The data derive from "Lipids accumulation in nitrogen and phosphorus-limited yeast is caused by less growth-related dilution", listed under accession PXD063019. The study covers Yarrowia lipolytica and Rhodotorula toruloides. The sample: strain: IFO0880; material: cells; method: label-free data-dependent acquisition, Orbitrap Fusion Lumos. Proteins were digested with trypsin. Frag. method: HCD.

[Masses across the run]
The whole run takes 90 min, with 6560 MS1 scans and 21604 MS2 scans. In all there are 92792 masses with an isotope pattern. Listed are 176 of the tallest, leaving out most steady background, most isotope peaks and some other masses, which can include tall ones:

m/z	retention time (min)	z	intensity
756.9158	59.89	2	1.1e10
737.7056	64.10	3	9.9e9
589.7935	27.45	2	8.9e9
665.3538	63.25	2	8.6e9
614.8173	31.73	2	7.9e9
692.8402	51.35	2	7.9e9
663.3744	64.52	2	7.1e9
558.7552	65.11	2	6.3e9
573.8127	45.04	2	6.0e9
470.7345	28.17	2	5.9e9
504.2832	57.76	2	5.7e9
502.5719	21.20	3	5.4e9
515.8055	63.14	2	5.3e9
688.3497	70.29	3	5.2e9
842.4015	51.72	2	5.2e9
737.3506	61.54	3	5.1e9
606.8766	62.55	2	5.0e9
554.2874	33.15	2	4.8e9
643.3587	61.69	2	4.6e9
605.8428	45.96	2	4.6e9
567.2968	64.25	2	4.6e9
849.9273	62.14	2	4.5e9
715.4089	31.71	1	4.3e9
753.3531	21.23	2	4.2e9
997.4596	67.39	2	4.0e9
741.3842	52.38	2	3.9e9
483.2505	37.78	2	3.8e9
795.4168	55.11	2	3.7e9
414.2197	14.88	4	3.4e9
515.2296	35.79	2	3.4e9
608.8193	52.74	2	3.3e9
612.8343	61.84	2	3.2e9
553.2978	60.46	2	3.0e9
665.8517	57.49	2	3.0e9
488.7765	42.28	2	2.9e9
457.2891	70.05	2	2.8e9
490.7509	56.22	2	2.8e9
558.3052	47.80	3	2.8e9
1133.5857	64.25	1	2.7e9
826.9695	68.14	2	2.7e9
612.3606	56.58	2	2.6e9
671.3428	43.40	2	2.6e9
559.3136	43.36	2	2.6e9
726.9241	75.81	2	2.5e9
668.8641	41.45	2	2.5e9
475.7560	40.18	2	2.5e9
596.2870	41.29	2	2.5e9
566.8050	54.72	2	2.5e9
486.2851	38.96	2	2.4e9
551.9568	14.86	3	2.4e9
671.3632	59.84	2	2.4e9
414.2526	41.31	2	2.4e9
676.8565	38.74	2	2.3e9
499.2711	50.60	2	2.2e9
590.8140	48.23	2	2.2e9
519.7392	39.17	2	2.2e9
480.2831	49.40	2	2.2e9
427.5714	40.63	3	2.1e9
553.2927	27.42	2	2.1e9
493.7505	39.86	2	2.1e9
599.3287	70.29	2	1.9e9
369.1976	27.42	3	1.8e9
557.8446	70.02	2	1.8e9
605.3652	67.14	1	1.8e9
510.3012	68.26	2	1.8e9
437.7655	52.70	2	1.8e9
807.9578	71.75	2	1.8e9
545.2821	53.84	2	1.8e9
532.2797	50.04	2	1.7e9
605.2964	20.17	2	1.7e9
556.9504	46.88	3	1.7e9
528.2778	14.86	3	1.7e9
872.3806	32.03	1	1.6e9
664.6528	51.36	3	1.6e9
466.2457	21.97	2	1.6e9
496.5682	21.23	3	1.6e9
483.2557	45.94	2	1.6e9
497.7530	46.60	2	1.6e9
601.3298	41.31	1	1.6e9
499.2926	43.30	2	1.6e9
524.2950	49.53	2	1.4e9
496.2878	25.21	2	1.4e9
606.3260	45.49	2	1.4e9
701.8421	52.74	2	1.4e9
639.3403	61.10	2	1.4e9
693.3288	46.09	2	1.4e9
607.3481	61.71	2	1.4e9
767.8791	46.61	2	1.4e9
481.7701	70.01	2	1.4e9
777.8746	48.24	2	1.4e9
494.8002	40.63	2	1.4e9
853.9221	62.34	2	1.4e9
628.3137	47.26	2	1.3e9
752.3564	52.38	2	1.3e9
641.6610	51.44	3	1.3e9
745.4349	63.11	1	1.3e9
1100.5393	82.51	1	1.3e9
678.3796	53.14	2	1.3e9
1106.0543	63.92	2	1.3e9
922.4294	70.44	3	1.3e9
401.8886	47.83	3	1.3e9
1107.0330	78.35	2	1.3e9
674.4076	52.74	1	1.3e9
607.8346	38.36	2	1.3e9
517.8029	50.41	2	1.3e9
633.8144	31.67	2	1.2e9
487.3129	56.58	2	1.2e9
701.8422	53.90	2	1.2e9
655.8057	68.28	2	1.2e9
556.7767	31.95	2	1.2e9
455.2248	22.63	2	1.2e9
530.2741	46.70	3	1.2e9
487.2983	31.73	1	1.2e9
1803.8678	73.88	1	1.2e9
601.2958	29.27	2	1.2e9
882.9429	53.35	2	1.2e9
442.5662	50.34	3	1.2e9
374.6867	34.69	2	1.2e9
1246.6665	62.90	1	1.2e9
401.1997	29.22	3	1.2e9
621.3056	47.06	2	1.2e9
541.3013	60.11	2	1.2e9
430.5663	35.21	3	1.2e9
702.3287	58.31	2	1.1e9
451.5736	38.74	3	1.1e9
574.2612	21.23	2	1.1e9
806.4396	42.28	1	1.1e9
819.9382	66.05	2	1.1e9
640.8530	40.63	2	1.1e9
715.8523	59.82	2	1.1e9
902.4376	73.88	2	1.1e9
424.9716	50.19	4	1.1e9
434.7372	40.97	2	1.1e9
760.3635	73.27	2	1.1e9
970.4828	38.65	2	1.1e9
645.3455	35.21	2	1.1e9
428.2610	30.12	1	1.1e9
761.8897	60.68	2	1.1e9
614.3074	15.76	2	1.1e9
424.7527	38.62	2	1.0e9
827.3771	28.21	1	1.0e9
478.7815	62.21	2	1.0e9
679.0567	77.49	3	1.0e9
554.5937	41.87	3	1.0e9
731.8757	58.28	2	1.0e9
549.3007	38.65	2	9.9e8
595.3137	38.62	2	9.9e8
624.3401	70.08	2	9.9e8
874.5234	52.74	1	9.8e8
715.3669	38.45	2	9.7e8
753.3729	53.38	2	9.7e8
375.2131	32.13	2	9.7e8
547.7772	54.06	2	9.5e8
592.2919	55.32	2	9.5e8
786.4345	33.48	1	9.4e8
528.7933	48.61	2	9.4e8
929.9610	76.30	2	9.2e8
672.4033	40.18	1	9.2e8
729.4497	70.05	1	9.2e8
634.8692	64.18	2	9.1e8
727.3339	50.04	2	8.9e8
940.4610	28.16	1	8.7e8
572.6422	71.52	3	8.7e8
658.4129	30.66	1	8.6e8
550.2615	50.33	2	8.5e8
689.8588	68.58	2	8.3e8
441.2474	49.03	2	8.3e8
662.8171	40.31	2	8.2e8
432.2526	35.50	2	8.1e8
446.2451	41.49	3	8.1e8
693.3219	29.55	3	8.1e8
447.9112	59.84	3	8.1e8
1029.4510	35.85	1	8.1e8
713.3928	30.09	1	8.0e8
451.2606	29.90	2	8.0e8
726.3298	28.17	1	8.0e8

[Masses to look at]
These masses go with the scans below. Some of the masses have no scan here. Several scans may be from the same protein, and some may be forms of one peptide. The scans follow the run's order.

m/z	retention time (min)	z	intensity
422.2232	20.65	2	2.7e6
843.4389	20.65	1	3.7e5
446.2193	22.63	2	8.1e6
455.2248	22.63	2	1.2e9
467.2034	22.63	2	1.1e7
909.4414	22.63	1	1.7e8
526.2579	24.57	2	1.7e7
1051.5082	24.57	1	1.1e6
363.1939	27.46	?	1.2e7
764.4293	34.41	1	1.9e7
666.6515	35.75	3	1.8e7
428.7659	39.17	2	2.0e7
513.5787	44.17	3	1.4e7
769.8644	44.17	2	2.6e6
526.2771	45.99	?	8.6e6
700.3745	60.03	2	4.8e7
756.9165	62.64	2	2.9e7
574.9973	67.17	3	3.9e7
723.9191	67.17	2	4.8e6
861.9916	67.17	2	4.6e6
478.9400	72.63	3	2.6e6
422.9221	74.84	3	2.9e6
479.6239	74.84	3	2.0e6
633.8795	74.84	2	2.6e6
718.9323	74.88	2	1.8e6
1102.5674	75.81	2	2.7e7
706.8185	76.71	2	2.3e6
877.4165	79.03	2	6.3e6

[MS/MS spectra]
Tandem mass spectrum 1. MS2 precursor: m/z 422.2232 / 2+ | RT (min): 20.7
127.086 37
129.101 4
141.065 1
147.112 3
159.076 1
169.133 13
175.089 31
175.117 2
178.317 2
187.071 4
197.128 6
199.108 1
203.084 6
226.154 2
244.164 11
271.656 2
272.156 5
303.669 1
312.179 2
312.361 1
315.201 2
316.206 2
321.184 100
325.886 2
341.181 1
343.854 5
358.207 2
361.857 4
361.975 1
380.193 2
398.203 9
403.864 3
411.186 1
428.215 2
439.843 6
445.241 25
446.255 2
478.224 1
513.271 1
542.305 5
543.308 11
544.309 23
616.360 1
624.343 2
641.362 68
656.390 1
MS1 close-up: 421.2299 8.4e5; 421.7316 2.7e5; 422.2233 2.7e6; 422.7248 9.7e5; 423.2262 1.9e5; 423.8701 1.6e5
Peak identities: y1 +K = 147.112, y2 +P = 244.164, y3 +N = 358.207, y4 +S = 445.241, y5 +V = 544.309, y6 +P = 641.362, y6(2+) = 321.184, b2 +AM = 203.084, y1-H2O = 129.101, y2-H2O = 226.154, y3-NH3 = 341.181, y4-NH3 = 428.215, y6-H2O(2+) = 312.179, a2 = 175.089, int(PV-CO) = 169.133, int(PV) = 197.128, int(PVSN) = 398.203
Putative IDs:
1. AMPVSNPK (confidence 0.98)
From: BY PROTMAP: gi|472584788|gb|EMS22363.1| UDP-glucose:glycoprotein glucosyltransferase [Rhodosporidium toruloides NP11] gi|647401077|emb|CDR47046.1| RHTO0S13e05138g1_1 [Rhodosporidium toruloides] (FGENESH: predicted gene_18.98, A0A0K3CW64)

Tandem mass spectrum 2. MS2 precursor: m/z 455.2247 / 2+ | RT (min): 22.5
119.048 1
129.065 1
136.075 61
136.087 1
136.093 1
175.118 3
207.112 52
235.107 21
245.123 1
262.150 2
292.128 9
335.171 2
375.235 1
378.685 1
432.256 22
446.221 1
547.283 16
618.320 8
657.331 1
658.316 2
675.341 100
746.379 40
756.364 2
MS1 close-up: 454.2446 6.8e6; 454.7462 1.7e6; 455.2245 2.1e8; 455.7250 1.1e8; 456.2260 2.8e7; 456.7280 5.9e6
Peak identities: y1 +R = 175.118, y2 +S = 262.150, y3 +L = 375.235, y4 +G = 432.256, y5 +D = 547.283, y6 +A = 618.320, y7 +G = 675.341, y8 +A = 746.379, b2 +YA = 235.107, b3 +G = 292.128, y2-NH3 = 245.123, y7-H2O = 657.331, y7-NH3 = 658.316, a2 = 207.112, precursor-H2O(2+) = 446.221, int(AG) = 129.065, imm(Y) = 136.075
Putative IDs:
1. YAGADGLSR (confidence 0.99)
From: phosphopyruvate hydratase (AAT19DRAFT_9037, A0A2T0AIZ8)

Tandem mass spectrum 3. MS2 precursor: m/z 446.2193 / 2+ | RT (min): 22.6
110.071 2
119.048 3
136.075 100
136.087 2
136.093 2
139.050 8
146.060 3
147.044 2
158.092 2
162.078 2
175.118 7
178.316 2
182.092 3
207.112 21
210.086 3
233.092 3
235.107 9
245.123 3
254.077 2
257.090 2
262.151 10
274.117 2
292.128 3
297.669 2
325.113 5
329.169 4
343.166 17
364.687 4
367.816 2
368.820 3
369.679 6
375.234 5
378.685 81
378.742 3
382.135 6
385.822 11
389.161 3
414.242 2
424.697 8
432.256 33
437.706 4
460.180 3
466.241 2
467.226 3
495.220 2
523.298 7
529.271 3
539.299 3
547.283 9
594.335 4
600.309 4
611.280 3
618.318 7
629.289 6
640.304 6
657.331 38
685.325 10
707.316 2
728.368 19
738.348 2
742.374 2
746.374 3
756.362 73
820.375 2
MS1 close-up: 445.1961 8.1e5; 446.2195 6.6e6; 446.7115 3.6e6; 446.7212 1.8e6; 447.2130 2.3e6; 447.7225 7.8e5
Peak identities: y1 +R = 175.118, y2 +S = 262.151, y3 +L = 375.234, y4 +G = 432.256, y5 +D(-18.01) = 529.271, y6 +A = 600.309, y7 +G = 657.331, y7(2+) = 329.169, y8 +A = 728.368, y8(2+) = 364.687, b2 +YA = 235.107, b3 +G = 292.128, b5 +AD(-18.01) = 460.180, y1-NH3 = 158.092, y2-NH3 = 245.123, y4-H2O = 414.242, y7-NH3 = 640.304, b3-H2O = 274.117, a2 = 207.112, precursor-NH3(2+) = 437.706, imm(Y) = 136.075
Putative IDs:
1. YAGAD(-18.01)GLSR (confidence 0.50)
2. another sequence or form (confidence 0.50)
From: phosphopyruvate hydratase (AAT19DRAFT_9037, A0A2T0AIZ8), if the peptide is right

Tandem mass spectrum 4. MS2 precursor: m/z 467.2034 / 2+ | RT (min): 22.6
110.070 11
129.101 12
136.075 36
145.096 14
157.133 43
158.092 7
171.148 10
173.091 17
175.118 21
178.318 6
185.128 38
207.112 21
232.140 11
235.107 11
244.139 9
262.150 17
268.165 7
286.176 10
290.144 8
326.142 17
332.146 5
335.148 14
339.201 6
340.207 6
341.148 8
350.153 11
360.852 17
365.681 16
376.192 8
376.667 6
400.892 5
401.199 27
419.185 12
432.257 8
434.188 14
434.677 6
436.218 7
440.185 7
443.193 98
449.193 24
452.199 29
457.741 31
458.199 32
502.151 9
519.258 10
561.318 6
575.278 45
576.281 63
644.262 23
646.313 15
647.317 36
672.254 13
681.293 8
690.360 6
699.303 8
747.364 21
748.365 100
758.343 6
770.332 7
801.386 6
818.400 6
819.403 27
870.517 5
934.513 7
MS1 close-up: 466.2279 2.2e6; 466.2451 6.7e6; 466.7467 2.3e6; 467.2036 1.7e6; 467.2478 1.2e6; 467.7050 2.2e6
Compared with scan 2, the neutral mass is about 23.96 Da heavier. The peaks in common include scan 2's b2, y1, y2 and y4. Moved by the same mass: that scan's y7 to 699.303, y8 to 770.332.
Peak identities: y1 +R = 175.118, y2 +S = 262.150, y4 +GL = 432.257, y7 +GAD(+23.96) = 699.303, y7(2+) = 350.153, y8 +A = 770.332, b2 +YA = 235.107, b5 +GAD(+23.96) = 502.151, b7 +GL = 672.254, y1-NH3 = 158.092, y2-H2O = 244.139, y7-H2O = 681.293, y7-H2O(2+) = 341.148, y8-H2O(2+) = 376.667, a2 = 207.112, a7 = 644.262, precursor-H2O(2+) = 458.199, imm(Y) = 136.075
Putative IDs:
1. YAGADGLSR + an aluminium ion in place of three protons (+23.958 Da) (site open) (confidence 0.90)
From: phosphopyruvate hydratase (AAT19DRAFT_9037, A0A2T0AIZ8)

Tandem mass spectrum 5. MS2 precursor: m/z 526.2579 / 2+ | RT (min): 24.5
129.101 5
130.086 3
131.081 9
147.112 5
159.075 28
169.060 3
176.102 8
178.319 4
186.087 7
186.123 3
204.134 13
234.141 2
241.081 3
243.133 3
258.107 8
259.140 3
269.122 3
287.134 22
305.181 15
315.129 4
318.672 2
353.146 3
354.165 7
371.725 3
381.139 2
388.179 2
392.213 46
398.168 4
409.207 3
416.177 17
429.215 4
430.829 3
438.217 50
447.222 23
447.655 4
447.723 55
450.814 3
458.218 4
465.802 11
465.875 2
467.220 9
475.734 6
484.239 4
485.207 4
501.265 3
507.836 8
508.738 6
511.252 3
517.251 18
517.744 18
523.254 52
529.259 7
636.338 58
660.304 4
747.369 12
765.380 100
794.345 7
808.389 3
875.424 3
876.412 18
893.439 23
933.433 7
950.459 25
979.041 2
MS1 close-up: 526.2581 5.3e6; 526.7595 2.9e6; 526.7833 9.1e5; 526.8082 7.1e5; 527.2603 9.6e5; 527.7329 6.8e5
Peak identities: y1 +K = 147.112, y2 +G = 204.134, y3 +T = 305.181, y4 +S = 392.213, y5 +M = 523.254, y6 +L = 636.338, y6(2+) = 318.672, y7 +E = 765.380, y8 +Q = 893.439, y8(2+) = 447.222, y9 +G = 950.459, y9(2+) = 475.734, b2 +TG = 159.075, b3 +Q = 287.134, b4 +E = 416.177, b5 +L = 529.259, b6 +M = 660.304, y1-H2O = 129.101, y1-NH3 = 130.086, y2-H2O = 186.123, y7-H2O = 747.369, y8-H2O = 875.424, y8-NH3 = 876.412, y8-H2O(2+) = 438.217, y9-NH3 = 933.433, y9-NH3(2+) = 467.220, b3-H2O = 269.122, b4-H2O = 398.168, b5-H2O = 511.252, a2 = 131.081, a3 = 259.140, a4 = 388.179, a5 = 501.265, precursor-H2O(2+) = 517.251, precursor-NH3(2+) = 517.744, int(GQ) = 186.087, int(EL) = 243.133, int(QE) = 258.107, int(GQE) = 315.129
Putative IDs:
1. TGQELMSTGK (confidence 0.99)
From: BY PROTMAP: gi|472584788|gb|EMS22363.1| UDP-glucose:glycoprotein glucosyltransferase [Rhodosporidium toruloides NP11] gi|647401077|emb|CDR47046.1| RHTO0S13e05138g1_1 [Rhodosporidium toruloides] (FGENESH: predicted gene_18.98, A0A0K3CW64)

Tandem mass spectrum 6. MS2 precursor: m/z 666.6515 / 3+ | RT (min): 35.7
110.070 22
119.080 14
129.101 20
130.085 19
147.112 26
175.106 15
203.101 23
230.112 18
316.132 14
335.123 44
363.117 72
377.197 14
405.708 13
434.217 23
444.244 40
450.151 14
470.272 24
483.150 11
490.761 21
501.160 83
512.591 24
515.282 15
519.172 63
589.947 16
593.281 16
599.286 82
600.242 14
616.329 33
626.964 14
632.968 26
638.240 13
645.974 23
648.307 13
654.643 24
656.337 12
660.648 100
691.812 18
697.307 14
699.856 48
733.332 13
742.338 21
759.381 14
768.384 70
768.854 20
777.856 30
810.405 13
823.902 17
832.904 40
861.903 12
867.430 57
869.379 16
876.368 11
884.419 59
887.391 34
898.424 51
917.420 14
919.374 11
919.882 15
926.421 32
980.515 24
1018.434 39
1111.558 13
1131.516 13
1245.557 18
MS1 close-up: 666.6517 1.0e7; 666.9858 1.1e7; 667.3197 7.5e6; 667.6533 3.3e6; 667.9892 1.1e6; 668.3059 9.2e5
Peak identities: y1 +K = 147.112, y4 +PAE = 444.244, y5 +A = 515.282, y6 +T = 616.329, y7(2+) +H = 377.197, y8 +G = 810.405, y8(2+) = 405.708, y9 +G = 867.430, y9(2+) = 434.217, y10 +L = 980.515, y10(2+) = 490.761, y11 +M = 1111.558, y13(2+) +SL = 656.337, y14(2+) +S = 699.856, y15(2+) +H = 768.384, y16(2+) +E = 832.904, y17(2+) +M = 898.424, y17(3+) = 599.286, y18(3+) +T = 632.968, b2 +TT = 203.101, b5 +MEH = 600.242, b8 +SSL = 887.391, b9 +M = 1018.434, b10 +L = 1131.516, b12 +GG = 1245.557, b13(2+) +H = 691.812, b14(2+) +T = 742.338, b15(2+) +A = 777.856, b17(2+) +PA = 861.903, b18(2+) +E = 926.421, y1-H2O = 129.101, y1-NH3 = 130.085, y15-H2O(2+) = 759.381, y16-H2O(2+) = 823.902, b3-H2O = 316.132, b8-H2O = 869.379, b14-H2O(2+) = 733.332, b15-H2O(2+) = 768.854, b18-H2O(2+) = 917.420, a2 = 175.106, precursor-H2O(3+) = 660.648, imm(H) = 110.070
Putative IDs:
1. TTMEHSSLMLGGHTAPAEK (confidence 0.99)
From: WD40-repeat-containing domain protein (FGENESH: predicted gene_6.165, A0A0K3CFP0)

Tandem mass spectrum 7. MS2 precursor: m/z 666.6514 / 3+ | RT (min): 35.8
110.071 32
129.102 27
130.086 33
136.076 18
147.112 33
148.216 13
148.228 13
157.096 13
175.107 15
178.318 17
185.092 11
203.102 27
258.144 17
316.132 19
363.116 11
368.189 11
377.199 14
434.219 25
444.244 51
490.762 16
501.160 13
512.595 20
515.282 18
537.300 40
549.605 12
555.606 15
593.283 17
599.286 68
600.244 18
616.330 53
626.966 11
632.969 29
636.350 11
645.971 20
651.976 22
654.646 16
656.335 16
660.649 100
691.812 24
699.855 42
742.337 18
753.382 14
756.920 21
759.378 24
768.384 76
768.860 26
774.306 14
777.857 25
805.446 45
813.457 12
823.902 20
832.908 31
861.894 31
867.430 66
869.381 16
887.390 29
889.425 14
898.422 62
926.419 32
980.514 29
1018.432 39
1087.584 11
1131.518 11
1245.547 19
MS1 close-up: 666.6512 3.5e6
The same precursor as scan 6 and at about the same time. Shared peaks include that scan's y10(2+), y13(2+), y14(2+), y15(2+), y16(2+), y17(2+), y17(3+) and y18(3+).
Peak identities: y1 +K = 147.112, y4 +PAE = 444.244, y5 +A = 515.282, y5(2+) = 258.144, y6 +T = 616.330, y7 +H = 753.382, y7(2+) = 377.199, y9 +GG = 867.430, y9(2+) = 434.219, y10 +L = 980.514, y10(2+) = 490.762, y13(2+) +SLM = 656.335, y14(2+) +S = 699.855, y15(2+) +H = 768.384, y16(2+) +E = 832.908, y16(3+) = 555.606, y17(2+) +M = 898.422, y17(3+) = 599.286, y18(3+) +T = 632.969, b2 +TT = 203.102, b5 +MEH = 600.244, b7 +SS = 774.306, b8 +L = 887.390, b9 +M = 1018.432, b10 +L = 1131.518, b12 +GG = 1245.547, b13(2+) +H = 691.812, b14(2+) +T = 742.337, b15(2+) +A = 777.857, b17(2+) +PA = 861.894, b18(2+) +E = 926.419, y1-H2O = 129.102, y1-NH3 = 130.086, y7-H2O(2+) = 368.189, y15-H2O(2+) = 759.378, y16-H2O(2+) = 823.902, y17-H2O(2+) = 889.425, b2-H2O = 185.092, b3-H2O = 316.132, b8-H2O = 869.381, a2 = 175.107, precursor-H2O(3+) = 660.649, imm(H) = 110.071
Putative IDs:
1. TTMEHSSLMLGGHTAPAEK (confidence 0.99)
From: WD40-repeat-containing domain protein (FGENESH: predicted gene_6.165, A0A0K3CFP0)

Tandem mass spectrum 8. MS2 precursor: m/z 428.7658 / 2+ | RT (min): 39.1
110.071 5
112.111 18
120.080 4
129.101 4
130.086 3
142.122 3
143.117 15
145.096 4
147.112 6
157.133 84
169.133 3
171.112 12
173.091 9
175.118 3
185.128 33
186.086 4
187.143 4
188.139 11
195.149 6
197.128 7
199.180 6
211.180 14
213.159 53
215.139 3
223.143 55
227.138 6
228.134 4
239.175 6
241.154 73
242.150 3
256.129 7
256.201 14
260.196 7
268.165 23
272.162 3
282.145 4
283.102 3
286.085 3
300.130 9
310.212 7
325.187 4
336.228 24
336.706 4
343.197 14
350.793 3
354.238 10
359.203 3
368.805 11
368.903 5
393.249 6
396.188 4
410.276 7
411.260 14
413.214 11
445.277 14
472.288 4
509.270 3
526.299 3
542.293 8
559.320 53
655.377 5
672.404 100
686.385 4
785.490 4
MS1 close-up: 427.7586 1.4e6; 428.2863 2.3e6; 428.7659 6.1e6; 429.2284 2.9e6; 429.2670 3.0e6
Peak identities: y1 +K = 147.112, y2 +I = 260.196, y4 +GQ = 445.277, y4(2+) = 223.143, y5 +N = 559.320, y6 +L = 672.404, y6(2+) = 336.706, y7 +L = 785.490, y7(2+) = 393.249, b2 +AL = 185.128, y1-H2O = 129.101, y1-NH3 = 130.086, y5-NH3 = 542.293, y6-NH3 = 655.377, a2 = 157.133, int(GQ) = 186.086, int(LN) = 228.134, int(QI) = 242.150, int(NGQ) = 300.130, int(LNGQ) = 413.214
Putative IDs:
1. ALLNGQIK (confidence 0.90)
From: WD40-repeat-containing domain protein (FGENESH: predicted gene_6.165, A0A0K3CFP0)

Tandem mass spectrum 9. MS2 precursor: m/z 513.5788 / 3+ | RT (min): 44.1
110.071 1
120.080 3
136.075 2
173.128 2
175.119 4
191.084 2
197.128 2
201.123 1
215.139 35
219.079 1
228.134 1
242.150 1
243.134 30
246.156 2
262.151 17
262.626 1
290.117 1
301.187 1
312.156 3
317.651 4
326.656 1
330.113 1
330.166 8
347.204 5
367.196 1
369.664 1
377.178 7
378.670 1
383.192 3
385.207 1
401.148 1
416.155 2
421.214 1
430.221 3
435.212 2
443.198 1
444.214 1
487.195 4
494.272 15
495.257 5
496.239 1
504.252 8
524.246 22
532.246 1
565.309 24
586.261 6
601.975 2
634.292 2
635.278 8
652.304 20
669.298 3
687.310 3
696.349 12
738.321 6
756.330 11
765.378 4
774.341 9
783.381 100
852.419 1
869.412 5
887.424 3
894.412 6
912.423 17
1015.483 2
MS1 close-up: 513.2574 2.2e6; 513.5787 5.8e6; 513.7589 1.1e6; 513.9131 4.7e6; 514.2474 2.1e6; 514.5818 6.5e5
Peak identities: y1 +R = 175.119, y2 +S = 262.151, y3 +D = 377.178, y4 +F = 524.246, y4(2+) = 262.626, y5 +Q = 652.304, y5(2+) = 326.656, y7 +SL = 852.419, b3 +YDH = 416.155, b4 +A = 487.195, b5 +V = 586.261, b6 +T = 687.310, b7 +S = 774.341, b8 +L = 887.424, b8(2+) = 444.214, b9 +Q = 1015.483, y5-H2O = 634.292, y5-NH3 = 635.278, y5-H2O(2+) = 317.651, b6-H2O = 669.298, b7-H2O = 756.330, b7-H2O(2+) = 378.670, b8-H2O = 869.412, b8-H2O(2+) = 435.212, imm(H) = 110.071, imm(F) = 120.080, imm(Y) = 136.075
Putative IDs:
1. YDHAVTSLQFDSR (confidence 0.99)
From: WD40-repeat-containing domain protein (FGENESH: predicted gene_6.165, A0A0K3CFP0)

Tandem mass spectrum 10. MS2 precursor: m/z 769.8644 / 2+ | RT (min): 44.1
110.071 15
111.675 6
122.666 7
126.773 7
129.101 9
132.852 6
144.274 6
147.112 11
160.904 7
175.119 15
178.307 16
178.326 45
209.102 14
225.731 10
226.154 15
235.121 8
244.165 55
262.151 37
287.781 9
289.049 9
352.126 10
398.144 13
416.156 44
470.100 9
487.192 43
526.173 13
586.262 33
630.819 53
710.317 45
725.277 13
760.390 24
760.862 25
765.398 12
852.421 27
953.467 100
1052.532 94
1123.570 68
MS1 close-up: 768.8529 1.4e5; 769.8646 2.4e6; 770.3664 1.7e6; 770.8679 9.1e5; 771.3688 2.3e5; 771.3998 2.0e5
Same neutral mass as scan 9, in a different charge state and at about the same time. The peaks in common include scan 9's b3, b4, b5, y1, y2 and y7.
Peak identities: y1 +R = 175.119, y2 +S = 262.151, y7 = 852.421, y8 +T = 953.467, y9 +V = 1052.532, y10 +A = 1123.570, y11(2+) +H = 630.819, b3 +YDH = 416.156, b4 +A = 487.192, b5 +V = 586.262, b3-H2O = 398.144, precursor-H2O(2+) = 760.862, int(HA) = 209.102, imm(H) = 110.071
Putative IDs:
1. YDHAVTSLQFDSR (confidence 0.99)
From: WD40-repeat-containing domain protein (FGENESH: predicted gene_6.165, A0A0K3CFP0)

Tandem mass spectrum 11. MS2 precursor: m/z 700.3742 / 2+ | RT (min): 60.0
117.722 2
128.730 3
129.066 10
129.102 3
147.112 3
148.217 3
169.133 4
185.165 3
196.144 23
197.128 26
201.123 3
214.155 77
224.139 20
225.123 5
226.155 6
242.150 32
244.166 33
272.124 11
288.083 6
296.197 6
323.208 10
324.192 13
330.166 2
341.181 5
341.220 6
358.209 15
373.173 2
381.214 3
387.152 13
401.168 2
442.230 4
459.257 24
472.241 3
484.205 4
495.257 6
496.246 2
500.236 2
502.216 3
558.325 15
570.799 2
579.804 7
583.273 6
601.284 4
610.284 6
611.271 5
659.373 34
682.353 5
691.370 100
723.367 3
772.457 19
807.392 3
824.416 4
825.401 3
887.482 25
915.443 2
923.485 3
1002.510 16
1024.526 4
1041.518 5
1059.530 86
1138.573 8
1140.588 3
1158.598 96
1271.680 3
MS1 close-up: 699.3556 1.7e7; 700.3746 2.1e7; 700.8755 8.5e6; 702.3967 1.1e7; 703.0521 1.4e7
Peak identities: y1 +K = 147.112, y2 +P = 244.166, y3 +N = 358.209, y4 +T = 459.257, y5 +V = 558.325, y6 +T = 659.373, y7 +L = 772.457, y8 +D = 887.482, y9 +D = 1002.510, y10 +G = 1059.530, y11 +V = 1158.598, y11(2+) = 579.804, y12 +I = 1271.680, b2 +QI = 242.150, b3 +V = 341.220, y1-H2O = 129.102, y2-H2O = 226.155, y3-NH3 = 341.181, y4-NH3 = 442.230, y10-H2O = 1041.518, y11-H2O = 1140.588, y11-H2O(2+) = 570.799, b2-H2O = 224.139, b2-NH3 = 225.123, b3-H2O = 323.208, b3-NH3 = 324.192, b4-NH3 = 381.214, b5-H2O = 495.257, b6-H2O = 610.284, b6-NH3 = 611.271, b7-H2O = 723.367, b8-H2O = 824.416, b8-NH3 = 825.401, b9-H2O = 923.485, b10-H2O = 1024.526, b11-H2O = 1138.573, a2 = 214.155, precursor-H2O(2+) = 691.370, int(TV) = 201.123, int(VGD) = 272.124, int(GDD) = 288.083, int(DLT) = 330.166, int(VGDD) = 387.152, int(GDDL) = 401.168
Putative IDs:
1. QIVGDDLTVTNPK (confidence 0.99)
From: phosphopyruvate hydratase (AAT19DRAFT_9037, A0A2T0AIZ8)

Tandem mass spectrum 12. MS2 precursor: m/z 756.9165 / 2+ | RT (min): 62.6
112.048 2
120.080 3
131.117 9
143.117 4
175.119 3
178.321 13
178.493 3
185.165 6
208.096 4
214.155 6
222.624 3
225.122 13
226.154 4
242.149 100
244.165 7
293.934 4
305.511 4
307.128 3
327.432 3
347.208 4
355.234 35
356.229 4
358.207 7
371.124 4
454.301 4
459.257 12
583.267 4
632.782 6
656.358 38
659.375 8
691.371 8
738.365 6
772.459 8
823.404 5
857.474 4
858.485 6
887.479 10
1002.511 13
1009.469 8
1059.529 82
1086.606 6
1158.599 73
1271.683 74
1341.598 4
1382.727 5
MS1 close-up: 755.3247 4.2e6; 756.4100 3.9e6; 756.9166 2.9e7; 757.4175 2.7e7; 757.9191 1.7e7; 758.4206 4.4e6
Compared with scan 11, this peptide measures about 113.08 Da heavier. The peaks in common include scan 11's y4, y6, y7, y8, y9, y10, y11 and y12. Moved by the same mass: scan 11's b2 to 355.234 (b3 here), b3 to 454.301 (b4 here).
Peak identities: y2 +PK = 244.165, y3 +N = 358.207, y4 +T = 459.257, y6 +TV = 659.375, y7 +L = 772.459, y8 +D = 887.479, y9 +D = 1002.511, y10 +G = 1059.529, y11 +V = 1158.599, y12 +I = 1271.683, b2 +IQ = 242.149, b3 +I = 355.234, b4 +V = 454.301, y2-H2O = 226.154, y13-NH3 = 1382.727, y13-H2O(2+) = 691.371, b2-NH3 = 225.122, a2 = 214.155
Putative IDs:
1. IQIVGDDLTVTNPK (confidence 0.99)
From: phosphopyruvate hydratase (AAT19DRAFT_9037, A0A2T0AIZ8)

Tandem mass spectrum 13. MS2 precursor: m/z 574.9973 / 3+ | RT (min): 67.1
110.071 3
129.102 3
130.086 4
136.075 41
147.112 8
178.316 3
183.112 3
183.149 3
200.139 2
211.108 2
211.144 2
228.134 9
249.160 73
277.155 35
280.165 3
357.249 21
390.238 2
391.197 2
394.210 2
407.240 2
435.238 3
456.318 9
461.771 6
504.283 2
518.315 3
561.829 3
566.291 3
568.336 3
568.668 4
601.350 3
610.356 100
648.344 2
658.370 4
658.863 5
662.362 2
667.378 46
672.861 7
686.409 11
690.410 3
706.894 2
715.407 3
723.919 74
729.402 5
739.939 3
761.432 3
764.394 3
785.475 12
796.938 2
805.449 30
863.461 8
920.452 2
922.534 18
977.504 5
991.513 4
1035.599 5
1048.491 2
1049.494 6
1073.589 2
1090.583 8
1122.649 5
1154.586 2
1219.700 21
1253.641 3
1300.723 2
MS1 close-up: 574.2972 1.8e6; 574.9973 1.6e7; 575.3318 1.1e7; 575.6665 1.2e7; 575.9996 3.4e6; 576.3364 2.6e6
Peak identities: y1 +K = 147.112, y3 +PI = 357.249, y4 +V = 456.318, y6 +TE = 686.409, y7 +V = 785.475, y8 +H = 922.534, y8(2+) = 461.771, y9(2+) +L = 518.315, y10 +S = 1122.649, y10(2+) = 561.829, y11 +P = 1219.700, y11(2+) = 610.356, y12(2+) +N = 667.378, y13(2+) +L = 723.919, y14(2+) +Y = 805.449, b2 +LY = 277.155, b3 +L = 390.238, b4 +N = 504.283, y1-H2O = 129.102, y1-NH3 = 130.086, y5-NH3 = 568.336, y11-H2O(2+) = 601.350, y12-H2O(2+) = 658.370, y12-NH3(2+) = 658.863, y13-NH3(2+) = 715.407, y14-NH3(2+) = 796.938, a2 = 249.160, int(PI-CO) = 183.149, int(LN-CO) = 200.139, int(PI) = 211.144, int(LN) = 228.134, int(YLN) = 391.197, int(PSLH) = 435.238, imm(H) = 110.071, imm(Y) = 136.075
Putative IDs:
1. LYLNPSLHVTEVPIK (confidence 0.99)
From: BY PROTMAP: gi|472584788|gb|EMS22363.1| UDP-glucose:glycoprotein glucosyltransferase [Rhodosporidium toruloides NP11] gi|647401077|emb|CDR47046.1| RHTO0S13e05138g1_1 [Rhodosporidium toruloides] (FGENESH: predicted gene_18.98, A0A0K3CW64)

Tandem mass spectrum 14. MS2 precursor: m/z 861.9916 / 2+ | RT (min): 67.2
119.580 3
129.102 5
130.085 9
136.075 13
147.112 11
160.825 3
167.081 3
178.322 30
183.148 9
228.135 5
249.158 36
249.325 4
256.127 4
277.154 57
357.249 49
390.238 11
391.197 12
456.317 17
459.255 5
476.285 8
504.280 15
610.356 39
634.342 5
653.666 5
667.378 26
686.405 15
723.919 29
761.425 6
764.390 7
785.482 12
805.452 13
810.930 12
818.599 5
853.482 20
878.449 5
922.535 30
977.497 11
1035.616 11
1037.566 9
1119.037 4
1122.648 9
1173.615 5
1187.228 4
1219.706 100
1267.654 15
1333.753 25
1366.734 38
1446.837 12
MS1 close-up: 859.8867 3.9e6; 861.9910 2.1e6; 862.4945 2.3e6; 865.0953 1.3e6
Same neutral mass as scan 13, at another charge and at about the same time. Shared peaks include that scan's y7, y8, y10, y11, y11(2+), y12(2+), y13(2+) and y14(2+).
Peak identities: y1 +K = 147.112, y3 +PI = 357.249, y4 +V = 456.317, y6 +TE = 686.405, y7 +V = 785.482, y8 +H = 922.535, y9 +L = 1035.616, y10 +S = 1122.648, y11 +P = 1219.706, y11(2+) = 610.356, y12 +N = 1333.753, y12(2+) = 667.378, y13 +L = 1446.837, y13(2+) = 723.919, y14(2+) +Y = 805.452, b2 +LY = 277.154, b3 +L = 390.238, b4 +N = 504.280, b9 = 1037.566, b11 +TE = 1267.654, b11(2+) = 634.342, b12 +V = 1366.734, y1-H2O = 129.102, y1-NH3 = 130.085, a2 = 249.158, a4 = 476.285, precursor-NH3(2+) = 853.482, int(LN) = 228.135, int(YLN) = 391.197, imm(Y) = 136.075
Putative IDs:
1. LYLNPSLHVTEVPIK (confidence 0.99)
From: BY PROTMAP: gi|472584788|gb|EMS22363.1| UDP-glucose:glycoprotein glucosyltransferase [Rhodosporidium toruloides NP11] gi|647401077|emb|CDR47046.1| RHTO0S13e05138g1_1 [Rhodosporidium toruloides] (FGENESH: predicted gene_18.98, A0A0K3CW64)

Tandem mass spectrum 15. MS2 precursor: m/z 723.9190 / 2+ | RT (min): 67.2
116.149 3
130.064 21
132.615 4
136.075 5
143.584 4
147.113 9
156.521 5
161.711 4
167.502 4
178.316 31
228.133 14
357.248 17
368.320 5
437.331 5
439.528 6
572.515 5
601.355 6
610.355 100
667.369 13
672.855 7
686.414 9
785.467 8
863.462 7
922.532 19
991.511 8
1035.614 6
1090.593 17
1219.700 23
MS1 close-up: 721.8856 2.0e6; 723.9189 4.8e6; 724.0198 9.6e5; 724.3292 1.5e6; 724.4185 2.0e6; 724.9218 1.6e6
Compared with scan 14, the neutral mass is about 276.15 Da lighter. The two peak together, so the shorter may have broken off the longer in the ion source. The peaks in common include scan 14's y3, y6, y7, y8, y9, y11, y11(2+) and y12(2+). Shifted by that mass: scan 14's b4 to 228.133 (b2 here), b11 to 991.511 (b9 here), b12 to 1090.593 (b10 here).
Peak identities: y1 +K = 147.113, y3 +PI = 357.248, y6 +TEV = 686.414, y7 +V = 785.467, y8 +H = 922.532, y9 +L = 1035.614, y11 +PS = 1219.700, y11(2+) = 610.355, y12(2+) +N = 667.369, b2 +LN = 228.133, b9 = 991.511, b10 +V = 1090.593, y11-H2O(2+) = 601.355
Putative IDs:
1. LNPSLHVTEVPIK (confidence 0.99)
From: BY PROTMAP: gi|472584788|gb|EMS22363.1| UDP-glucose:glycoprotein glucosyltransferase [Rhodosporidium toruloides NP11] gi|647401077|emb|CDR47046.1| RHTO0S13e05138g1_1 [Rhodosporidium toruloides] (FGENESH: predicted gene_18.98, A0A0K3CW64)

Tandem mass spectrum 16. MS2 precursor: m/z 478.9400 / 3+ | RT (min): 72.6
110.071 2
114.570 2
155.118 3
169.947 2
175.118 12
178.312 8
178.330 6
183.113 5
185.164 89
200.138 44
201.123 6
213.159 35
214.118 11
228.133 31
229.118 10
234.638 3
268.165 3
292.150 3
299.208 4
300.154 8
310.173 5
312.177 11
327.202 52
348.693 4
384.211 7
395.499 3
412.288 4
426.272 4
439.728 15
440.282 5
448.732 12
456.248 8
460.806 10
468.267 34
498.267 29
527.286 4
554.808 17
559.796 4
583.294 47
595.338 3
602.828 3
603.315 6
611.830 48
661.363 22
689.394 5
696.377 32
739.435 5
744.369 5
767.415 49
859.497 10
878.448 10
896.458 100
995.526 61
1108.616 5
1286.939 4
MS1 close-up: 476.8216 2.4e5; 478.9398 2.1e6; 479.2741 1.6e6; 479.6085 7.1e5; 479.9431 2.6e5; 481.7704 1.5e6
Peak identities: y1 +R = 175.118, y2 +H = 312.177, y4 +GV = 468.267, y4(2+) = 234.638, y5 +D = 583.294, y5(2+) = 292.150, y6 +L = 696.377, y6(2+) = 348.693, y7 +A = 767.415, y7(2+) = 384.211, y8 +E = 896.458, y8(2+) = 448.732, y9 +V = 995.526, y9(2+) = 498.267, y10 +L = 1108.616, y10(2+) = 554.808, y11(2+) +N = 611.830, y12(2+) +V = 661.363, b2 +IV = 213.159, b3 +N = 327.202, b4 +L = 440.282, b7 +VEA = 739.435, y8-H2O = 878.448, y8-H2O(2+) = 439.728, y11-H2O(2+) = 602.828, y11-NH3(2+) = 603.315, b3-NH3 = 310.173, a2 = 185.164, a3 = 299.208, a4 = 412.288, int(NL-CO) = 200.138, int(VE-CO) = 201.123, int(VN) = 214.118, int(NL) = 228.133, int(VE) = 229.118, int(VEA) = 300.154, int(VNLV) = 426.272, int(NLVE) = 456.248, imm(H) = 110.071
Putative IDs:
1. IVNLVEALDGVHR (confidence 0.99)
From: BY PROTMAP: gi|472584788|gb|EMS22363.1| UDP-glucose:glycoprotein glucosyltransferase [Rhodosporidium toruloides NP11] gi|647401077|emb|CDR47046.1| RHTO0S13e05138g1_1 [Rhodosporidium toruloides] (FGENESH: predicted gene_18.98, A0A0K3CW64)

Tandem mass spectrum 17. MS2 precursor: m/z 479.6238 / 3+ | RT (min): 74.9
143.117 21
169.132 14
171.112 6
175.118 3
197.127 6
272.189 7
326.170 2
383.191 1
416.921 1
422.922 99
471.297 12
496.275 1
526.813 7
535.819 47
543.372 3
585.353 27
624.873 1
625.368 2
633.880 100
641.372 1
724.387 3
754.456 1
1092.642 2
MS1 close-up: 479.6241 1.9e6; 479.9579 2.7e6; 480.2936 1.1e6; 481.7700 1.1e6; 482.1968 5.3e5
Peak identities: y1 +R = 175.118, y4 +VIR = 543.372, y4(2+) = 272.189, y8(2+) = 471.297, y9(2+) +E = 535.819, y10(2+) +V = 585.353, y11(2+) +P = 633.880, y11(3+) = 422.922, b2 +AV = 171.112, b5 +PVE = 496.275, y5-NH3 = 641.372, y6-NH3 = 754.456, y9-H2O(2+) = 526.813, y11-H2O(2+) = 624.873, y11-NH3(2+) = 625.368, a2 = 143.117, int(VP-CO) = 169.132, int(VP) = 197.127, int(PVE) = 326.170, int(PVEG) = 383.191
Putative IDs:
1. AVPVEGIIDVIRR (confidence 0.99)
From: Nicotinamide-nucleotide adenylyltransferase (AAT19DRAFT_15957, A0A2T0A5A4)

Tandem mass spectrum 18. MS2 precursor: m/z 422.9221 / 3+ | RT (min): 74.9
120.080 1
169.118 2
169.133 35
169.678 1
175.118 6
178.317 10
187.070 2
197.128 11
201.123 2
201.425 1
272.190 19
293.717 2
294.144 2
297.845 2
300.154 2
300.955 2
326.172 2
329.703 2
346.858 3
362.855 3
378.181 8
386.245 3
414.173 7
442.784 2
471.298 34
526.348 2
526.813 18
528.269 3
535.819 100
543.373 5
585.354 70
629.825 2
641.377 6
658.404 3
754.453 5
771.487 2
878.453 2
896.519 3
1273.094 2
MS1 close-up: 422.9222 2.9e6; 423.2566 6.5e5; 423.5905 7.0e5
Relative to scan 17, the neutral mass is about 170.11 Da lighter. The two peak together, so the shorter may have broken off the longer in the ion source. Recurring here: scan 17's y1, y4, y4(2+), y8(2+), y9(2+) and y10(2+). Shifted by that mass: scan 17's b5 to 326.172 (b3 here).
Peak identities: y1 +R = 175.118, y4 +VIR = 543.373, y4(2+) = 272.190, y5 +D = 658.404, y5(2+) = 329.703, y6 +I = 771.487, y6(2+) = 386.245, y7(2+) +I = 442.784, y8(2+) +G = 471.298, y9(2+) +E = 535.819, y10(2+) +V = 585.354, b2 +PV = 197.128, b3 +E = 326.172, y4-NH3 = 526.348, y5-NH3 = 641.377, y6-NH3 = 754.453, y9-H2O(2+) = 526.813, a2 = 169.133, int(EG) = 187.070, int(EGI) = 300.154
Putative IDs:
1. PVEGIIDVIRR (confidence 0.99)
From: Nicotinamide-nucleotide adenylyltransferase (AAT19DRAFT_15957, A0A2T0A5A4)

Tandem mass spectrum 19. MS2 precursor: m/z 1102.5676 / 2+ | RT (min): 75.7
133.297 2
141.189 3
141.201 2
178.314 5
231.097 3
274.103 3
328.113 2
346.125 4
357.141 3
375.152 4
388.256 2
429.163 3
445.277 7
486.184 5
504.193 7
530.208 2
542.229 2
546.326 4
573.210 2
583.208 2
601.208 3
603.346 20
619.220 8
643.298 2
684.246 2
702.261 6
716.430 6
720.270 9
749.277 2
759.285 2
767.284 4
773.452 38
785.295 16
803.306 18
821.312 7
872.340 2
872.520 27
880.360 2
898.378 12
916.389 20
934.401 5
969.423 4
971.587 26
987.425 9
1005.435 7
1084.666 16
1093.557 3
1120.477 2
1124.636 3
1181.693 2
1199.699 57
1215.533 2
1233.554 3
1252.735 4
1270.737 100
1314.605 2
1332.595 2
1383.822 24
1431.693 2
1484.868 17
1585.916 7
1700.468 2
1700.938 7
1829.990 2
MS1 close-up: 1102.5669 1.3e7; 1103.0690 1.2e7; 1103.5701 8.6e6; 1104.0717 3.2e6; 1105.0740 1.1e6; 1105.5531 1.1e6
Peak identities: y3 +QIK = 388.256, y4 +G = 445.277, y5 +T = 546.326, y6 +G = 603.346, y7 +L = 716.430, y8 +G = 773.452, y9 +V = 872.520, y10 +V = 971.587, y11 +L = 1084.666, y12 +D = 1199.699, y13 +A = 1270.737, y14 +I = 1383.822, y15 +T = 1484.868, y16 +T = 1585.916, y17 +D = 1700.938, y18 +E = 1829.990, b3 +SGE = 274.103, b4 +T = 375.152, b5 +E = 504.193, b6 +D = 619.220, b7 +T = 720.270, b8 +T = 821.312, b9 +I = 934.401, b10 +A = 1005.435, b12 +DL = 1233.554, b14 +VV = 1431.693, y12-H2O = 1181.693, y13-H2O = 1252.735, b4-H2O = 357.141, b5-H2O = 486.184, b6-H2O = 601.208, b7-H2O = 702.261, b8-H2O = 803.306, b9-H2O = 916.389, b10-H2O = 987.425, b12-H2O = 1215.533, b13-H2O = 1314.605, precursor-H2O(2+) = 1093.557, int(ET) = 231.097, int(TED-H2O) = 328.113, int(TED) = 346.125
Putative IDs:
1. SGETEDTTIADLVVGLGTGQIK (confidence 0.99)
From: phosphopyruvate hydratase (AAT19DRAFT_9037, A0A2T0AIZ8)

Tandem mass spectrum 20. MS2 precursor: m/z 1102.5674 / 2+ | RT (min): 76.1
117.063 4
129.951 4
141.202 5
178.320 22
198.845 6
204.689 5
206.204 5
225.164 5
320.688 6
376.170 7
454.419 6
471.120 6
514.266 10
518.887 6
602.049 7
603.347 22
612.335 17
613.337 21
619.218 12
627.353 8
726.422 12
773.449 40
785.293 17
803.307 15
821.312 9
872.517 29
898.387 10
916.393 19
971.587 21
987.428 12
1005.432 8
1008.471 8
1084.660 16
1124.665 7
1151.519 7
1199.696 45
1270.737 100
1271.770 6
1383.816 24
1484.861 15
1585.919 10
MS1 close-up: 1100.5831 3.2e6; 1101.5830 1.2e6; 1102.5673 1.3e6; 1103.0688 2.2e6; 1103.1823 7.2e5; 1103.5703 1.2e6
The same precursor as scan 19 and at about the same time. The peaks in common include that scan's y9, y10, y11, y12, y13, y14, y15 and y16.
Peak identities: y6 = 603.347, y8 +GL = 773.449, y9 +V = 872.517, y10 +V = 971.587, y11 +L = 1084.660, y12 +D = 1199.696, y13 +A = 1270.737, y14 +I = 1383.816, y15 +T = 1484.861, y16 +T = 1585.919, b6 = 619.218, b8 +TT = 821.312, b10 +IA = 1005.432, y13-NH3(2+) = 627.353, b8-H2O = 803.307, b9-H2O = 916.393, b10-H2O = 987.428
Putative IDs:
1. SGETEDTTIADLVVGLGTGQIK (confidence 0.90)
From: phosphopyruvate hydratase (AAT19DRAFT_9037, A0A2T0AIZ8)

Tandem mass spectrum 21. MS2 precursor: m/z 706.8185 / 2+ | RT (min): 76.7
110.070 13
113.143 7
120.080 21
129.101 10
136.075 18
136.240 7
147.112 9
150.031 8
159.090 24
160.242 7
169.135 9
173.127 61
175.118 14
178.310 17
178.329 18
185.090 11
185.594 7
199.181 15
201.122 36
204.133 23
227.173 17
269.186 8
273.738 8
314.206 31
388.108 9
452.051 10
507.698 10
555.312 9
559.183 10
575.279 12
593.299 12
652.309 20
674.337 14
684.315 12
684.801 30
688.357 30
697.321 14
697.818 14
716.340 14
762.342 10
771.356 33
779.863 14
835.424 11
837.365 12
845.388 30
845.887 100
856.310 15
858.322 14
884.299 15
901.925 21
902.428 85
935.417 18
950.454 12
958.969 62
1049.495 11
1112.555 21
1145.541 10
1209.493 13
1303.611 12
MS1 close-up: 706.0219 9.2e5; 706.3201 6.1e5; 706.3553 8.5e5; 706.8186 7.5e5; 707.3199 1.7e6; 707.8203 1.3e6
Peak identities: no assignments
Putative IDs: unassigned

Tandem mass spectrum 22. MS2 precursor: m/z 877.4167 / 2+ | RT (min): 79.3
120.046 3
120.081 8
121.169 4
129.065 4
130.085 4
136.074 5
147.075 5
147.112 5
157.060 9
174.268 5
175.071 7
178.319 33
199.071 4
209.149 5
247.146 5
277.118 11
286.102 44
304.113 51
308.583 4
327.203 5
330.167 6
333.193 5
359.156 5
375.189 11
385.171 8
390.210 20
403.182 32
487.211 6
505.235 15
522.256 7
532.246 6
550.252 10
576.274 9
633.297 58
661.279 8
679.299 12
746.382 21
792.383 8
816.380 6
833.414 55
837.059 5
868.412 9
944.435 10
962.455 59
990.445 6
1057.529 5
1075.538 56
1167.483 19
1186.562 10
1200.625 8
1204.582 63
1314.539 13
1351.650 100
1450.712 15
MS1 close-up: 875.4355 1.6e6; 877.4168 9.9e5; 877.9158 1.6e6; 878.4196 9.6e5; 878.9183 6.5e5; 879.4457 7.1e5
Peak identities: y1 +K = 147.112, y2 +W = 333.193, y3 +G = 390.210, y4 +D = 505.235, y5 +A = 576.274, y6 +G = 633.297, y7 +I = 746.382, y8 +S = 833.414, y9 +E = 962.455, y10 +L = 1075.538, y11 +E = 1204.582, y12 +F = 1351.650, y13 +V = 1450.712, b2 +SS = 175.071, b3 +E = 304.113, b4 +V = 403.182, b5 +F = 550.252, b6 +E = 679.299, b7 +L = 792.383, y1-NH3 = 130.085, y8-NH3 = 816.380, y9-H2O = 944.435, y10-H2O = 1057.529, y11-H2O = 1186.562, b2-H2O = 157.060, b3-H2O = 286.102, b4-H2O = 385.171, b5-H2O = 532.246, b6-H2O = 661.279, b9-H2O = 990.445, a2 = 147.075, a4 = 375.189, a5 = 522.256, precursor-H2O(2+) = 868.412, int(GA) = 129.065, int(VF) = 247.146, int(FE) = 277.118, int(LES) = 330.167, imm(F) = 120.081
Putative IDs:
1. SSEVFELESIGADGWK (confidence 0.99)
From: BY PROTMAP: gi|472584788|gb|EMS22363.1| UDP-glucose:glycoprotein glucosyltransferase [Rhodosporidium toruloides NP11] gi|647401077|emb|CDR47046.1| RHTO0S13e05138g1_1 [Rhodosporidium toruloides] (FGENESH: predicted gene_18.98, A0A0K3CW64)

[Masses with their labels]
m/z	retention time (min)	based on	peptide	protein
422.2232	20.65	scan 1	AMPVSNPK	BY PROTMAP: gi|472584788|gb|EMS22363.1| UDP-glucose:glycoprotein glucosyltransferase [Rhodosporidium toruloides NP11] gi|647401077|emb|CDR47046.1| RHTO0S13e05138g1_1 [Rhodosporidium toruloides] (A0A0K3CW64)
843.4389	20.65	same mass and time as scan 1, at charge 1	AMPVSNPK	BY PROTMAP: gi|472584788|gb|EMS22363.1| UDP-glucose:glycoprotein glucosyltransferase [Rhodosporidium toruloides NP11] gi|647401077|emb|CDR47046.1| RHTO0S13e05138g1_1 [Rhodosporidium toruloides] (A0A0K3CW64)
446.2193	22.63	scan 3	YAGAD(-18.01)GLSR (only a guess)	phosphopyruvate hydratase (A0A2T0AIZ8), if the peptide is right
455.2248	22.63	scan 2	YAGADGLSR	phosphopyruvate hydratase (A0A2T0AIZ8)
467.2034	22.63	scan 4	YAGADGLSR with an aluminium ion in place of three protons (+23.958 Da) (unlocalised)	phosphopyruvate hydratase (A0A2T0AIZ8)
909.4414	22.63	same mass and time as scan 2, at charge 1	YAGADGLSR	phosphopyruvate hydratase (A0A2T0AIZ8)
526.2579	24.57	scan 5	TGQELMSTGK	BY PROTMAP: gi|472584788|gb|EMS22363.1| UDP-glucose:glycoprotein glucosyltransferase [Rhodosporidium toruloides NP11] gi|647401077|emb|CDR47046.1| RHTO0S13e05138g1_1 [Rhodosporidium toruloides] (A0A0K3CW64)
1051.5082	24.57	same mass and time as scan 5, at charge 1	TGQELMSTGK	BY PROTMAP: gi|472584788|gb|EMS22363.1| UDP-glucose:glycoprotein glucosyltransferase [Rhodosporidium toruloides NP11] gi|647401077|emb|CDR47046.1| RHTO0S13e05138g1_1 [Rhodosporidium toruloides] (A0A0K3CW64)
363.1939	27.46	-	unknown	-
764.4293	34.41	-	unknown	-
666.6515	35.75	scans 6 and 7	TTMEHSSLMLGGHTAPAEK	WD40-repeat-containing domain protein (A0A0K3CFP0)
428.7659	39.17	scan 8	ALLNGQIK	WD40-repeat-containing domain protein (A0A0K3CFP0)
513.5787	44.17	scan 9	YDHAVTSLQFDSR	WD40-repeat-containing domain protein (A0A0K3CFP0)
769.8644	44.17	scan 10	YDHAVTSLQFDSR	WD40-repeat-containing domain protein (A0A0K3CFP0)
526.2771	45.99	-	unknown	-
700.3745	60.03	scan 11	QIVGDDLTVTNPK	phosphopyruvate hydratase (A0A2T0AIZ8)
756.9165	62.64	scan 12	IQIVGDDLTVTNPK	phosphopyruvate hydratase (A0A2T0AIZ8)
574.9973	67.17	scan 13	LYLNPSLHVTEVPIK	BY PROTMAP: gi|472584788|gb|EMS22363.1| UDP-glucose:glycoprotein glucosyltransferase [Rhodosporidium toruloides NP11] gi|647401077|emb|CDR47046.1| RHTO0S13e05138g1_1 [Rhodosporidium toruloides] (A0A0K3CW64)
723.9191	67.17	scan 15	LNPSLHVTEVPIK	BY PROTMAP: gi|472584788|gb|EMS22363.1| UDP-glucose:glycoprotein glucosyltransferase [Rhodosporidium toruloides NP11] gi|647401077|emb|CDR47046.1| RHTO0S13e05138g1_1 [Rhodosporidium toruloides] (A0A0K3CW64)
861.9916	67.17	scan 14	LYLNPSLHVTEVPIK	BY PROTMAP: gi|472584788|gb|EMS22363.1| UDP-glucose:glycoprotein glucosyltransferase [Rhodosporidium toruloides NP11] gi|647401077|emb|CDR47046.1| RHTO0S13e05138g1_1 [Rhodosporidium toruloides] (A0A0K3CW64)
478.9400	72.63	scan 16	IVNLVEALDGVHR	BY PROTMAP: gi|472584788|gb|EMS22363.1| UDP-glucose:glycoprotein glucosyltransferase [Rhodosporidium toruloides NP11] gi|647401077|emb|CDR47046.1| RHTO0S13e05138g1_1 [Rhodosporidium toruloides] (A0A0K3CW64)
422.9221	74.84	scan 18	PVEGIIDVIRR	Nicotinamide-nucleotide adenylyltransferase (A0A2T0A5A4)
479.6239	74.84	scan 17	AVPVEGIIDVIRR	Nicotinamide-nucleotide adenylyltransferase (A0A2T0A5A4)
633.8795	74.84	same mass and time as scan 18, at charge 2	PVEGIIDVIRR	Nicotinamide-nucleotide adenylyltransferase (A0A2T0A5A4)
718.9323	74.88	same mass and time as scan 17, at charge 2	AVPVEGIIDVIRR	Nicotinamide-nucleotide adenylyltransferase (A0A2T0A5A4)
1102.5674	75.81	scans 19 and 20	SGETEDTTIADLVVGLGTGQIK	phosphopyruvate hydratase (A0A2T0AIZ8)
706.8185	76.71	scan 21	unknown	-
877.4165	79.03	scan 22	SSEVFELESIGADGWK	BY PROTMAP: gi|472584788|gb|EMS22363.1| UDP-glucose:glycoprotein glucosyltransferase [Rhodosporidium toruloides NP11] gi|647401077|emb|CDR47046.1| RHTO0S13e05138g1_1 [Rhodosporidium toruloides] (A0A0K3CW64)

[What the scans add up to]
- Scans 1, 5, 13, 14, 15, 16 and 22: 6 peptides of BY PROTMAP: gi|472584788|gb|EMS22363.1| UDP-glucose:glycoprotein glucosyltransferase [Rhodosporidium toruloides NP11] gi|647401077|emb|CDR47046.1| RHTO0S13e05138g1_1 [Rhodosporidium toruloides] (FGENESH: predicted gene_18.98, A0A0K3CW64). These scans cover residues 260-267, 783-795, 1104-1118, 1266-1281 and 1350-1359 of its 1693 residues.
- Scans 2, 4, 11, 12, 19 and 20: 4 peptides of phosphopyruvate hydratase (AAT19DRAFT_9037, A0A2T0AIZ8). These scans cover residues 342-355, 402-423 and 455-463 of its 473 residues. Scan 3 may belong here too.
- Scans 6, 7, 8, 9 and 10: 3 peptides of WD40-repeat-containing domain protein (FGENESH: predicted gene_6.165, A0A0K3CFP0). These scans cover residues 285-292, 748-760 and 777-795 of its 818 residues.
- Scans 17 and 18: 2 peptides of Nicotinamide-nucleotide adenylyltransferase (AAT19DRAFT_15957, A0A2T0A5A4). These scans cover residues 271-283 of its 289 residues.